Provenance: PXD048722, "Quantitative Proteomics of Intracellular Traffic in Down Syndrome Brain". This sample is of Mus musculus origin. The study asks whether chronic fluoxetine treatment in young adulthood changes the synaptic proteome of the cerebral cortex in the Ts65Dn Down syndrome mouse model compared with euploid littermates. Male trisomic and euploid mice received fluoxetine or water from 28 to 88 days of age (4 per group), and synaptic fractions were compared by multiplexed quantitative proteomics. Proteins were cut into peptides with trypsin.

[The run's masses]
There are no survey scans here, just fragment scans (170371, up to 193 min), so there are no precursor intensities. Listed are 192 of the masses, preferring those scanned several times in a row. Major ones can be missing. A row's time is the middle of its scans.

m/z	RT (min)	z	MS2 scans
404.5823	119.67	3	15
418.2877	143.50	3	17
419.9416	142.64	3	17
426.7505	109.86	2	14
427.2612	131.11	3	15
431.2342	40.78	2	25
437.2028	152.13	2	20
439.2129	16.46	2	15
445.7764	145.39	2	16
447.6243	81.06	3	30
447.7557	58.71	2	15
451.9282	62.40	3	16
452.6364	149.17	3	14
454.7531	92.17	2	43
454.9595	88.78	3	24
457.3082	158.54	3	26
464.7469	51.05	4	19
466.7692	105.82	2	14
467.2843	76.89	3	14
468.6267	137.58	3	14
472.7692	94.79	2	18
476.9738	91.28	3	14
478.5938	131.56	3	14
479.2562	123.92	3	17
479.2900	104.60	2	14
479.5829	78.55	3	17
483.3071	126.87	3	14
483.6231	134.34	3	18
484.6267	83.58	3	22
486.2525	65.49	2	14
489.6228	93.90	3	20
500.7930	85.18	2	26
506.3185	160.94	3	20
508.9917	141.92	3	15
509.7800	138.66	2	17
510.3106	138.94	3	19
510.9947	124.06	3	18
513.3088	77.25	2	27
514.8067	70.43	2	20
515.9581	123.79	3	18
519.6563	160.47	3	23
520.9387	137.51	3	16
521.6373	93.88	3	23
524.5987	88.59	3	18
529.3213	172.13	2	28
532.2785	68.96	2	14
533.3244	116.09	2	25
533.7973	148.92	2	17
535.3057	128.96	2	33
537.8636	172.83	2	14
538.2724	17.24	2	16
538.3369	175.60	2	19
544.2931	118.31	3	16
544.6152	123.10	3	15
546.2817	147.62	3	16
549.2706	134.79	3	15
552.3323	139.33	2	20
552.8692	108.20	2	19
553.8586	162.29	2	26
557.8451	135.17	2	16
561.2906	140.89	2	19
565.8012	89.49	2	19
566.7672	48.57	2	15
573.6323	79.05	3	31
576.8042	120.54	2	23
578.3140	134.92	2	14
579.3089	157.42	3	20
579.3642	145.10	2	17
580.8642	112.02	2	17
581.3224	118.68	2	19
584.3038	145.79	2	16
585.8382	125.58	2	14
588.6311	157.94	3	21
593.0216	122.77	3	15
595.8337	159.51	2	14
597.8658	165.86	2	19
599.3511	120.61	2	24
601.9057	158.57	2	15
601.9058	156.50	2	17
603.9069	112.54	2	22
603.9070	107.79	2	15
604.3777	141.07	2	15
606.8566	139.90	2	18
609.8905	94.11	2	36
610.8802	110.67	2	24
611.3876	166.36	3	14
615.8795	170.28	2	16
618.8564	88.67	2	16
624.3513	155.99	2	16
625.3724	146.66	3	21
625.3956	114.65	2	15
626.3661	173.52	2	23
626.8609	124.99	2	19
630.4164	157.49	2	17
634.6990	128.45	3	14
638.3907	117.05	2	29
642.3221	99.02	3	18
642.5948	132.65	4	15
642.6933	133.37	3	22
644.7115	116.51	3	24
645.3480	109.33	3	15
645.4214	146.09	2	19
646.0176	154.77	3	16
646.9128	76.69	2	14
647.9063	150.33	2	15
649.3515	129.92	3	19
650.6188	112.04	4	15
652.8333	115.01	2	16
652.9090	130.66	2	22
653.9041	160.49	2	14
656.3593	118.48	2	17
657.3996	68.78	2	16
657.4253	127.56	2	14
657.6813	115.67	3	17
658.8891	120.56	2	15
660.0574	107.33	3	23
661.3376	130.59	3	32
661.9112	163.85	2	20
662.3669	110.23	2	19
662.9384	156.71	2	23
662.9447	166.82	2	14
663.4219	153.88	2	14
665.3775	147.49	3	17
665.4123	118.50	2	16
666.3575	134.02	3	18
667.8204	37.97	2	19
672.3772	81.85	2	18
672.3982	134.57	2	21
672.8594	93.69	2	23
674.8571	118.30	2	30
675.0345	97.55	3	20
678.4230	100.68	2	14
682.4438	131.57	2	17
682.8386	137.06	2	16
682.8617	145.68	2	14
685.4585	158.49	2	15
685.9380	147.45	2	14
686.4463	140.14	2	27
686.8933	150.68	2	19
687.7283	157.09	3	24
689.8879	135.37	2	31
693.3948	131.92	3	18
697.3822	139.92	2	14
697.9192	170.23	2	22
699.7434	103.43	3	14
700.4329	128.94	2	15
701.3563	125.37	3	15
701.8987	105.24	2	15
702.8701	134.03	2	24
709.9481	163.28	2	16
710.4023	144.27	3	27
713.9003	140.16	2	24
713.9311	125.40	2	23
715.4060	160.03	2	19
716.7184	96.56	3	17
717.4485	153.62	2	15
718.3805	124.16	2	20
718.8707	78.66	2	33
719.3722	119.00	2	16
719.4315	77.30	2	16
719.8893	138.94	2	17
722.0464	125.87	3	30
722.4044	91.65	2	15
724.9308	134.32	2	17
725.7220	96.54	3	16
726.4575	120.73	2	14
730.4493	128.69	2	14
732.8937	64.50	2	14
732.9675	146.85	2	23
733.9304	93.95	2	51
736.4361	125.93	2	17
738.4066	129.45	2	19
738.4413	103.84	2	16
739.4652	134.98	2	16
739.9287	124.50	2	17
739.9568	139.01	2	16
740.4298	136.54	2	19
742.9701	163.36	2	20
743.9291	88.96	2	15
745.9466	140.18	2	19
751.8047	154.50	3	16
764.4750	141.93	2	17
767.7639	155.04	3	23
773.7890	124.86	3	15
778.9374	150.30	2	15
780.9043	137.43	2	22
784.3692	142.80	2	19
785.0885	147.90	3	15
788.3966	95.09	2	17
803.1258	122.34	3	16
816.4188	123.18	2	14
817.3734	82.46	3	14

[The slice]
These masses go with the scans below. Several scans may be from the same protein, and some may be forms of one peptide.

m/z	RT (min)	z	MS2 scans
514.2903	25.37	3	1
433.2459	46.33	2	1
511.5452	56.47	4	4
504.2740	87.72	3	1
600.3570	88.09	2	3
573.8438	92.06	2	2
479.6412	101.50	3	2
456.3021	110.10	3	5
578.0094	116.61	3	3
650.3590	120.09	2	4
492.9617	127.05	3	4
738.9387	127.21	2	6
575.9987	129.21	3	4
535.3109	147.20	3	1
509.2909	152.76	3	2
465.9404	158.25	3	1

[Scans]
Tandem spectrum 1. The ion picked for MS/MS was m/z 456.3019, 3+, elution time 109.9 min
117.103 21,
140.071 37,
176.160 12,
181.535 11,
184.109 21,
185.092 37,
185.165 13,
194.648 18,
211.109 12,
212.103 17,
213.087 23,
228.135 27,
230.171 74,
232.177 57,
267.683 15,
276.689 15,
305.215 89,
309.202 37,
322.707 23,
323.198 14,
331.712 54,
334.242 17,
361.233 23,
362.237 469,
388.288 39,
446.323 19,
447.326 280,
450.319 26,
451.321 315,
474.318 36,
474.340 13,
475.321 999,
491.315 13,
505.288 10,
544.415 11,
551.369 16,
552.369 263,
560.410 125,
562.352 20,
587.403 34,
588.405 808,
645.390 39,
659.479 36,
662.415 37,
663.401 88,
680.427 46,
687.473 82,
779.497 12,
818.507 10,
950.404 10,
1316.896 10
Likeliest peptide: (tmtpro)-GILVQTK(tmtpro) [99%]
From: Histone H1.2 (H1-2, P15864)
Peak assignments: 475.321 b2, 588.405 b3, 362.237 b1, 451.321 y1, 447.326 a2, 552.369 y2, 560.410 a3, 305.215 whole tag, 663.401 y3-NH3, 687.473 b4, 331.712 y3-H2O++, 680.427 y3, 662.415 y3-H2O, 659.479 a4, 228.135 internal VQ, 334.242 a1, 267.683 y2-H2O++, 276.689 y2++, 779.497 y4

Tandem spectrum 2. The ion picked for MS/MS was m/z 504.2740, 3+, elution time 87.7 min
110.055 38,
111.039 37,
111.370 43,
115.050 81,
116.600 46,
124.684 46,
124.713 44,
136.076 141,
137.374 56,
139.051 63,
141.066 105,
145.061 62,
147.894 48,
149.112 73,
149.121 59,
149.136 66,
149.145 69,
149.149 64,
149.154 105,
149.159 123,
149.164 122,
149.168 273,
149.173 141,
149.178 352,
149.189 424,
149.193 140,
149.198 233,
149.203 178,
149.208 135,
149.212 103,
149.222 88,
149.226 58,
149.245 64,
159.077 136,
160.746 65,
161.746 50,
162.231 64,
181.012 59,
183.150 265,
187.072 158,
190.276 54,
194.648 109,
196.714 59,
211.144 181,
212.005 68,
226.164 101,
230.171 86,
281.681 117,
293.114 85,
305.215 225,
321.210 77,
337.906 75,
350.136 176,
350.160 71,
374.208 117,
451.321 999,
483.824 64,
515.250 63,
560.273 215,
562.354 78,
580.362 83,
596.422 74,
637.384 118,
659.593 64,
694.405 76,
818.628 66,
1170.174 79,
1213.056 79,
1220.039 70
Likeliest peptide: PLYEGLGSGGEK(tmtpro) [99%]
From: Actin-related protein 10 (Actr10, Q9QZB7)
Peak assignments: 451.321 y1, 183.150 a2, 305.215 whole tag, 560.273 b5, 211.144 b2, 350.136 internal YEG, 136.076 imm. Y, 637.384 y3, 374.208 b3, 281.681 y2-H2O++, 226.164 y1++, 580.362 y2, 562.354 y2-H2O, 694.405 y4

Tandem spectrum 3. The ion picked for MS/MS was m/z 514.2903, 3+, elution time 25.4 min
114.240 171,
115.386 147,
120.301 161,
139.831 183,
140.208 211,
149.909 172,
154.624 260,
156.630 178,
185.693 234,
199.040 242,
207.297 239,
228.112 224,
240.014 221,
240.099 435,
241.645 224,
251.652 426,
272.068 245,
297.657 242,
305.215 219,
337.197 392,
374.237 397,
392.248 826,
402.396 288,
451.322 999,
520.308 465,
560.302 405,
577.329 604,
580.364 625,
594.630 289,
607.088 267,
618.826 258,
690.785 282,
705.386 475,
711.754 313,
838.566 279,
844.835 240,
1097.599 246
Likeliest peptide: (tmtpro)-SQGQQQEK(tmtpro) [90%]
From: Arf-GAP domain and FG repeat-containing protein 1 (Agfg1, Q8K2K6)
Peak assignments: 451.322 y1, 392.248 b1, 580.364 y2, 577.329 b3, 705.386 b4, 520.308 b2, 560.302 b3-NH3, 305.215 whole tag

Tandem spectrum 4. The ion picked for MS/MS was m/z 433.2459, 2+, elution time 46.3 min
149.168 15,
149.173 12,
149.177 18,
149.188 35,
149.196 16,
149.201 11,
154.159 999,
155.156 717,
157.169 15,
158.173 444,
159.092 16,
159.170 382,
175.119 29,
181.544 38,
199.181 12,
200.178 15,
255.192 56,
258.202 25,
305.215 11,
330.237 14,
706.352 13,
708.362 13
Likeliest peptide: not identified

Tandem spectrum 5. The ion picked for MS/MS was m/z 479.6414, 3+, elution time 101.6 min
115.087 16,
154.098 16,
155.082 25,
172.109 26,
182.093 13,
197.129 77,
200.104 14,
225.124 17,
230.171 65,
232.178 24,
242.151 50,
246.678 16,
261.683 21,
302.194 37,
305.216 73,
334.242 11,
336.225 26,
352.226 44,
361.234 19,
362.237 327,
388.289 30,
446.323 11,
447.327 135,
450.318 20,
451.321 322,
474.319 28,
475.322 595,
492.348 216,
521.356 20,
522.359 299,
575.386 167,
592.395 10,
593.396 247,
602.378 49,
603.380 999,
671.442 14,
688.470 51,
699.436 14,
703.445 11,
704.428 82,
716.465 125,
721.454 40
Likeliest peptide: (tmtpro)-GLQIQAAK(tmtpro) [99%]
From: Actin-related protein 10 (Actr10, Q9QZB7)
Peak assignments: 603.380 b3, 475.322 b2, 362.237 b1, 451.321 y1, 522.359 y2, 593.396 y3, 575.386 a3, 447.327 a2, 716.465 b4, 704.428 y4-NH3, 305.216 whole tag, 688.470 a4, 242.151 internal LQ, 721.454 y4, 172.109 internal QA-CO, 261.683 y2++, 361.234 y4++, 699.436 b4-NH3, 200.104 internal QA, 334.242 a1, 703.445 y4-H2O

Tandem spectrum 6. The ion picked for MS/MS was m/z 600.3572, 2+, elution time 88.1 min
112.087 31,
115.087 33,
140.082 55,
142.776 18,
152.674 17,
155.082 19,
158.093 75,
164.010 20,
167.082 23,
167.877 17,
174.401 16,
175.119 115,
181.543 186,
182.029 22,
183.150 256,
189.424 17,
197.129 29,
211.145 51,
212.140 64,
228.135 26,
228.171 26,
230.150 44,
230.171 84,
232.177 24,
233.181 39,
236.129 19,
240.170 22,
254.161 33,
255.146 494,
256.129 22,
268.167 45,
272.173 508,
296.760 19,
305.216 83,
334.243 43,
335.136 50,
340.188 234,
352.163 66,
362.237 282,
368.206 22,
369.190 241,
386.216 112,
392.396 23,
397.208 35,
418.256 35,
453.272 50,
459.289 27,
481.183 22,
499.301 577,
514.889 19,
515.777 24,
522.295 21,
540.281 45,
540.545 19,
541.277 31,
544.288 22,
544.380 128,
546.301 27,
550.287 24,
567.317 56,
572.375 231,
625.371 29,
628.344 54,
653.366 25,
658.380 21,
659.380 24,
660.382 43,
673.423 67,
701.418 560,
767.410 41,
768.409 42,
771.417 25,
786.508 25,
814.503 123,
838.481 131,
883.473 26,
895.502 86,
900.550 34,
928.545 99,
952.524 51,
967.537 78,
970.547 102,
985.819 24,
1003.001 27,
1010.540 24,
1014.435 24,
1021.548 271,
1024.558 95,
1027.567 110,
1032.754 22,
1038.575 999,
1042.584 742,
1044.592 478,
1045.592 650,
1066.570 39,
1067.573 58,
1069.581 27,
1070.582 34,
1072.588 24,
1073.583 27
Likeliest peptide: (tmtpro)-GPIEINPR [99%]
From: Quinone oxidoreductase (Cryz, P47199)
Peak assignments: 499.301 y4, 701.418 b4, 272.173 y2, 255.146 y2-NH3, 362.237 b1, 369.190 y3-NH3, 340.188 internal PIE, 572.375 b3, 838.481 y7, 544.380 a3, 814.503 b5, 175.119 y1, 386.216 y3, 928.545 b6, 305.216 whole tag, 158.093 y1-NH3, 673.423 a4, 567.317 internal PIEIN, 628.344 y5, 453.272 internal PIEI, 334.243 a1, 900.550 a6, 254.161 y2-H2O, 112.087 imm. R-NH3, 459.289 b2, 786.508 a5, 368.206 y3-H2O

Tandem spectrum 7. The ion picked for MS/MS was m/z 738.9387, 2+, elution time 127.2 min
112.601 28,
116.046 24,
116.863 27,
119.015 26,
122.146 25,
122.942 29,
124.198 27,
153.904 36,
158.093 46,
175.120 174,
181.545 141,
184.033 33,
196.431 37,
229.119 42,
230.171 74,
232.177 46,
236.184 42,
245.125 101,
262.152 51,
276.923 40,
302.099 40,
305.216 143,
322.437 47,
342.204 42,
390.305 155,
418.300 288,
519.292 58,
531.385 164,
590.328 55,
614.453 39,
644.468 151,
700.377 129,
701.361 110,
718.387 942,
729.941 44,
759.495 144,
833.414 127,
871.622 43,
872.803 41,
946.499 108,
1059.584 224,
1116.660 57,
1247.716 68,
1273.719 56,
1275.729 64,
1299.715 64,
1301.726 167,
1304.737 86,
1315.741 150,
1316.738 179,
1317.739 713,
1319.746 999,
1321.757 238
Likeliest peptide: (tmtpro)-ILLDQATGVSR [99%]
From: ELAV-like protein 3 (Elavl3, Q60900)
Peak assignments: 718.387 y7, 418.300 b1, 1059.584 y10, 175.120 y1, 531.385 b2, 390.305 a1, 644.468 b3, 759.495 b4, 305.216 whole tag, 700.377 y7-H2O, 833.414 y8, 701.361 y7-NH3, 946.499 y9, 245.125 y2-NH3, 519.292 y5, 1116.660 b8, 590.328 y6, 262.152 y2, 158.093 y1-NH3, 729.941 precursor-H2O++, 229.119 internal LD, 342.204 internal LLD

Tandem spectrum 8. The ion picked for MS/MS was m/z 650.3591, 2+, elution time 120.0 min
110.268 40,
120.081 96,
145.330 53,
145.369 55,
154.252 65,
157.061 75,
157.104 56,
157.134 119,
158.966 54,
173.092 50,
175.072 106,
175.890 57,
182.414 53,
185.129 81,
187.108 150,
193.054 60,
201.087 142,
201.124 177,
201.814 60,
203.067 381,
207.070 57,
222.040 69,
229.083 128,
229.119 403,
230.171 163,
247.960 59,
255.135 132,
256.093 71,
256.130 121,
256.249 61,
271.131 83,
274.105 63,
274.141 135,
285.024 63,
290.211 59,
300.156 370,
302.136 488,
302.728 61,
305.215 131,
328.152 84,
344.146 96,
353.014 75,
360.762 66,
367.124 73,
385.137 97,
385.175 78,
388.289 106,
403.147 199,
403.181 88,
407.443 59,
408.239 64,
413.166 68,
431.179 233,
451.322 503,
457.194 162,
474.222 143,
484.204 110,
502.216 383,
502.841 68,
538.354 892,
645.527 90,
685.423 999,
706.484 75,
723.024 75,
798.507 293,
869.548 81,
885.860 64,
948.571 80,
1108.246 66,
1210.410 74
Likeliest peptide: SDVEAIFSK(tmtpro) [99%]
From: Heterogeneous nuclear ribonucleoproteins C1/C2 (Hnrnpc, Q9Z204)
Peak assignments: 685.423 y3, 538.354 y2, 451.322 y1, 302.136 b3, 229.119 internal VE, 502.216 b5, 203.067 b2, 300.156 internal VEA, 798.507 y4, 431.179 b4, 201.124 internal VE-CO, 474.222 a5, 201.087 internal EA, 274.141 a3, 305.215 whole tag, 157.134 internal AI-CO, 484.204 b5-H2O, 175.072 a2, 120.081 imm. F, 344.146 internal DVE, 403.181 a4, 185.129 internal AI, 869.548 y5, 413.166 b4-H2O, 173.092 internal EA-CO

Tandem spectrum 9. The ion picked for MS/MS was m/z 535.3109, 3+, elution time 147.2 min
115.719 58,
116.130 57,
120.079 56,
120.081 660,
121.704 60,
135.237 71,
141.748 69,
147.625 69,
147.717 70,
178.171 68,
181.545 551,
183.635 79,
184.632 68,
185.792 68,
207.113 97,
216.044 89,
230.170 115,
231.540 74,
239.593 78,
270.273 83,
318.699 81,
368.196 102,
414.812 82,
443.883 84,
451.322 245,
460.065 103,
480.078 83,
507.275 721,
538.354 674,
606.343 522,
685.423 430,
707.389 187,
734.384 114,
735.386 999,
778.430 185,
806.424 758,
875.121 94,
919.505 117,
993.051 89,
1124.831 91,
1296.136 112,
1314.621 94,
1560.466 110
Relative to scan 8, the neutral mass is about 304.21 Da heavier. Shared peaks include that scan's y1, y2 and y3. Shifted by that mass: that scan's b2 to 507.275, b3 to 606.343, b4 to 735.386, b5 to 806.424.
Likeliest peptide: (tmtpro)-SDVEAIFSK(tmtpro) [99%]
From: Heterogeneous nuclear ribonucleoproteins C1/C2 (Hnrnpc, Q9Z204)
Peak assignments: 735.386 b4, 806.424 b5, 507.275 b2, 538.354 y2, 120.081 imm. F, 606.343 b3, 685.423 y3, 451.322 y1, 707.389 a4, 778.430 a5, 919.505 b6

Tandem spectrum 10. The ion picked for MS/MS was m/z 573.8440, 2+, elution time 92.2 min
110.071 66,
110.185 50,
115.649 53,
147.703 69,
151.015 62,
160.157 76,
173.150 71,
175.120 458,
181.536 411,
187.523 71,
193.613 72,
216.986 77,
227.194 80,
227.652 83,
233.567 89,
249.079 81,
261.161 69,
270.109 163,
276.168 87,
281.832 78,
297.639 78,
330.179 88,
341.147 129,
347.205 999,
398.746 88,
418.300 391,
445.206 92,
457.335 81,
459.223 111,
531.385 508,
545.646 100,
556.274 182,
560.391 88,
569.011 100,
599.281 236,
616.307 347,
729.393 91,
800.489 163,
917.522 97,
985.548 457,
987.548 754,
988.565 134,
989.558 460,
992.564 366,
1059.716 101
Likeliest peptide: (tmtpro)-LLPGDATR [95%]
From: Dystrophia myotonica WD repeat-containing protein (Dmwd, Q08274)
Peak assignments: 347.205 y3, 531.385 b2, 175.120 y1, 418.300 b1, 616.307 y6, 599.281 y6-NH3, 270.109 internal PGD, 800.489 b5, 341.147 internal PGDA, 445.206 y4-NH3, 729.393 y7, 330.179 y3-NH3, 276.168 y2

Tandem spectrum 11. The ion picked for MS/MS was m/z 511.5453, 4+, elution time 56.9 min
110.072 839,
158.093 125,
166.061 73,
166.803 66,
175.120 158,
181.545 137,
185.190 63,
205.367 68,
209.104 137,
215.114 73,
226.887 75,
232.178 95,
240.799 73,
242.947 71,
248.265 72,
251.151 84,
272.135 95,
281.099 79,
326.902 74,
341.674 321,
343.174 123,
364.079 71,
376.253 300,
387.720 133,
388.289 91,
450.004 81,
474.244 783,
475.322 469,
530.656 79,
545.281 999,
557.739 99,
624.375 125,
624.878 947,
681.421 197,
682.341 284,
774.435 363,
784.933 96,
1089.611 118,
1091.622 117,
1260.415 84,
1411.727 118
Likeliest peptide: (tmtpro)-AVPK(tmtpro)EDIHAGGGGAR [99%]
From: Heterogeneous nuclear ribonucleoprotein A0 (Hnrnpa0, Q9CX86)
Peak assignments: 545.281 y7, 624.878 b6++, 110.072 imm. H, 474.244 y6, 475.322 b2, 774.435 internal PK(tmtpro)ED, 341.674 y8++, 376.253 b1, 682.341 y8, 681.421 b7++, 175.120 y1, 209.104 internal HA, 158.093 y1-NH3, 343.174 y4-NH3, 784.933 y13++, 251.151 internal IH

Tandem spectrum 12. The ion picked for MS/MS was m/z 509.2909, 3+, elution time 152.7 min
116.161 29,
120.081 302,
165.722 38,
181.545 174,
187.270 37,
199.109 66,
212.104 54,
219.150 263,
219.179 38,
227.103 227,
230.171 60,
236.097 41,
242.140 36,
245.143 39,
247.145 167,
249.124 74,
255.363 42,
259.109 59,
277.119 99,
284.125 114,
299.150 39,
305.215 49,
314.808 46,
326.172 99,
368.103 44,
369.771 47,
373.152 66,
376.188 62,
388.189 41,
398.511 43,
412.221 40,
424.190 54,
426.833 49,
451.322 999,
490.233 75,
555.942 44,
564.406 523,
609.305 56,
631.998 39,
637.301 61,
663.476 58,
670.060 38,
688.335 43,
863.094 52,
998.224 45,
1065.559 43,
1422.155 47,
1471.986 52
Likeliest peptide: VFEFGGPEVLK(tmtpro) [99%]
From: Quinone oxidoreductase (Cryz, P47199)
Peak assignments: 451.322 y1, 564.406 y2, 120.081 imm. F, 219.150 a2, 227.103 internal PE, 247.145 b2, 284.125 internal GPE, 326.172 internal PEV, 277.119 internal FE, 249.124 internal FE-CO, 199.109 internal PE-CO, 376.188 b3, 637.301 b6, 259.109 internal FE-H2O, 663.476 y3, 609.305 a6, 212.104 internal GGP, 424.190 internal FEF, 305.215 whole tag

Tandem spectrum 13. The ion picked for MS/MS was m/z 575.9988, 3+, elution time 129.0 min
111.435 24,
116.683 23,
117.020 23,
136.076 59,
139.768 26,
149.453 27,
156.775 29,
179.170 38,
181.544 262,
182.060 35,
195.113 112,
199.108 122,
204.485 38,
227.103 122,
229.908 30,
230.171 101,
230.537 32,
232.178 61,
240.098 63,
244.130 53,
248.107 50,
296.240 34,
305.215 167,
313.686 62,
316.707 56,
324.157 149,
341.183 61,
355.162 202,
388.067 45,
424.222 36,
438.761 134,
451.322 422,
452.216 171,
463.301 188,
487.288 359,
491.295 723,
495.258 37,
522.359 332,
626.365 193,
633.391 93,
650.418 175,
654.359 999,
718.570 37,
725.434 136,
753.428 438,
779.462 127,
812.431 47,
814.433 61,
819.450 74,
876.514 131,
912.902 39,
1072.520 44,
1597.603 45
Likeliest peptide: (tmtpro)-WYVPPEQAK(tmtpro) [99%]
From: Arf-GAP domain and FG repeat-containing protein 1 (Agfg1, Q8K2K6)
Peak assignments: 654.359 b2, 491.295 b1, 753.428 b3, 451.322 y1, 487.288 y6++, 522.359 y2, 355.162 internal PEQ, 626.365 a2, 463.301 a1, 650.418 y3, 452.216 internal PPEQ, 305.215 whole tag, 324.157 internal PPE, 725.434 a3, 438.761 y5++, 876.514 y5, 779.462 y4, 199.108 internal PE-CO, 227.103 internal PE, 195.113 internal PP, 633.391 y3-NH3, 136.076 imm. Y

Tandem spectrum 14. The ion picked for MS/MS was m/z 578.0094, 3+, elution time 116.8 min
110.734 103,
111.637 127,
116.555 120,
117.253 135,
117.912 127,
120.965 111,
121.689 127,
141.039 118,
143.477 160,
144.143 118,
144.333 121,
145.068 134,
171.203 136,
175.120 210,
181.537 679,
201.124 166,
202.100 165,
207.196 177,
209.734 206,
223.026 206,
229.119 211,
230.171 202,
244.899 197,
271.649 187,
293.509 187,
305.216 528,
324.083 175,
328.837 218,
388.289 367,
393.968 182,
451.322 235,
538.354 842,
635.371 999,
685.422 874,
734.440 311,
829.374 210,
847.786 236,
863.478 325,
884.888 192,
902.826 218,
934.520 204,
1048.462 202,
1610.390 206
Relative to scan 9, this peptide measures about 128.10 Da heavier. Shared peaks include scan 9's y1, y2 and y3. Shifted by that mass: scan 9's b2 to 635.371 (b3 here), b3 to 734.440 (b4 here), b4 to 863.478 (b5 here), b5 to 934.520 (b6 here).
Likeliest peptide: K(tmtpro)SDVEAIFSK(tmtpro) [95%]
From: Heterogeneous nuclear ribonucleoproteins C1/C2 (Hnrnpc, Q9Z204)
Peak assignments: 635.371 b3, 685.422 y3, 538.354 y2, 305.216 whole tag, 863.478 b5, 734.440 b4, 451.322 y1, 934.520 b6

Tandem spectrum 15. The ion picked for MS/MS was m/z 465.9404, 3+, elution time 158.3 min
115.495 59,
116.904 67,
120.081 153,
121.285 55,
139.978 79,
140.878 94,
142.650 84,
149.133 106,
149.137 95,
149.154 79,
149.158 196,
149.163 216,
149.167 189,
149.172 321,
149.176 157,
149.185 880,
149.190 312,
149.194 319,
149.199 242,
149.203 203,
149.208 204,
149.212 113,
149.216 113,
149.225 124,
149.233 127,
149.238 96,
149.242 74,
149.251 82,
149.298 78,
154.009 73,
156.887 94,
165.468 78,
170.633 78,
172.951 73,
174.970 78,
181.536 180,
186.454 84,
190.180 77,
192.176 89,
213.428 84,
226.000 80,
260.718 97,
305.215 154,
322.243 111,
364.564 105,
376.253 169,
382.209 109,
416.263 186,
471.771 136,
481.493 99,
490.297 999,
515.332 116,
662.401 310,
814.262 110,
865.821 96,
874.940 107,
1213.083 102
Likeliest peptide: (tmtpro)-ANPFFVLQR [99%]
From: TBC1 domain family member 9B (Tbc1d9b, Q5SVR0)
Peak assignments: 490.297 b2, 662.401 y5, 416.263 y3, 376.253 b1, 305.215 whole tag, 120.081 imm. F, 515.332 y4

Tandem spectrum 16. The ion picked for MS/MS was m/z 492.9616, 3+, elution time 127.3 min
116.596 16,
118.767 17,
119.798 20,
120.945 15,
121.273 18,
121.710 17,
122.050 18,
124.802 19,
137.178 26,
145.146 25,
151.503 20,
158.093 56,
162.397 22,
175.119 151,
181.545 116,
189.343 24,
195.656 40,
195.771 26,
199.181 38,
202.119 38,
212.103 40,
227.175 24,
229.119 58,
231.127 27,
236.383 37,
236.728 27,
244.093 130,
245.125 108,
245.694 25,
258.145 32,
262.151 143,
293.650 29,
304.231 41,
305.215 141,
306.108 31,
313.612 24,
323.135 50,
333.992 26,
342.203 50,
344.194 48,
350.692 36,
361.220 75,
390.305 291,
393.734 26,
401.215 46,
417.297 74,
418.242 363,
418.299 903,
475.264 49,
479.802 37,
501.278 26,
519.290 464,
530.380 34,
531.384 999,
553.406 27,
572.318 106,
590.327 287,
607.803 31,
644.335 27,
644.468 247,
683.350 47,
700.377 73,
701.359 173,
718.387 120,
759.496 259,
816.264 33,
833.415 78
The same neutral mass as scan 7, in a different charge state and at about the same time. The peaks in common include scan 7's b3, b4, y1, y2, y5, y6, y7 and y8.
Likeliest peptide: (tmtpro)-ILLDQATGVSR [99%]
From: ELAV-like protein 3 (Elavl3, Q60900)
Peak assignments: 531.384 b2, 418.299 b1, 519.290 y5, 418.242 y4, 390.305 a1, 590.327 y6, 759.496 b4, 644.468 b3, 701.359 y7-NH3, 175.119 y1, 262.151 y2, 305.215 whole tag, 244.093 internal DQ, 718.387 y7, 245.125 y2-NH3, 572.318 y6-H2O, 833.415 y8, 361.220 y3, 700.377 y7-H2O, 229.119 internal LD, 158.093 y1-NH3, 342.203 internal LLD, 344.194 y3-NH3, 401.215 y4-NH3, 199.181 internal LL-CO, 350.692 y7-H2O++, 258.145 internal TGV, 501.278 y5-H2O, 227.175 internal LL

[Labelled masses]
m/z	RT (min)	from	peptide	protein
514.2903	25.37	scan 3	(tmtpro)-SQGQQQEK(tmtpro)	Agfg1
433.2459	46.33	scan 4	no label	-
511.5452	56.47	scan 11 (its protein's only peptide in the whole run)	(tmtpro)-AVPK(tmtpro)EDIHAGGGGAR	Hnrnpa0 (rests on one peptide)
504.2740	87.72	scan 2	PLYEGLGSGGEK(tmtpro)	Actr10
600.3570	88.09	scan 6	(tmtpro)-GPIEINPR	Cryz
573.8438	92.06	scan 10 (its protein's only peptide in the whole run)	(tmtpro)-LLPGDATR	Dmwd (rests on one peptide)
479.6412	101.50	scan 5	(tmtpro)-GLQIQAAK(tmtpro)	Actr10
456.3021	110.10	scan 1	(tmtpro)-GILVQTK(tmtpro)	H1-2
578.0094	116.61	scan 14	K(tmtpro)SDVEAIFSK(tmtpro)	Hnrnpc
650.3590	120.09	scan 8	SDVEAIFSK(tmtpro)	Hnrnpc
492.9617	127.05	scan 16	(tmtpro)-ILLDQATGVSR	Elavl3
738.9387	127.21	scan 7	(tmtpro)-ILLDQATGVSR	Elavl3
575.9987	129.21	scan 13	(tmtpro)-WYVPPEQAK(tmtpro)	Agfg1
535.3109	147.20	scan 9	(tmtpro)-SDVEAIFSK(tmtpro)	Hnrnpc
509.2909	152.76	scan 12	VFEFGGPEVLK(tmtpro)	Cryz
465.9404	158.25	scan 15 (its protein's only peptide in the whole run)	(tmtpro)-ANPFFVLQR	Tbc1d9b (rests on one peptide)

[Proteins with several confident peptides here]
- Scans 2 and 5: 2 peptides of Actin-related protein 10 (Actr10, Q9QZB7). These scans cover residues 2-13 and 223-230 of its 417 residues.
- Scans 3 and 13: 2 peptides of Arf-GAP domain and FG repeat-containing protein 1 (Agfg1, Q8K2K6). These scans cover residues 126-134 and 187-194 of its 561 residues.
- Scans 6 and 12: 2 peptides of Quinone oxidoreductase (Cryz, P47199). These scans cover residues 13-23 and 252-259 of its 331 residues.
- Scans 8, 9 and 14: 2 peptides of Heterogeneous nuclear ribonucleoproteins C1/C2 (Hnrnpc, Q9Z204). These scans cover residues 30-39 of its 313 residues.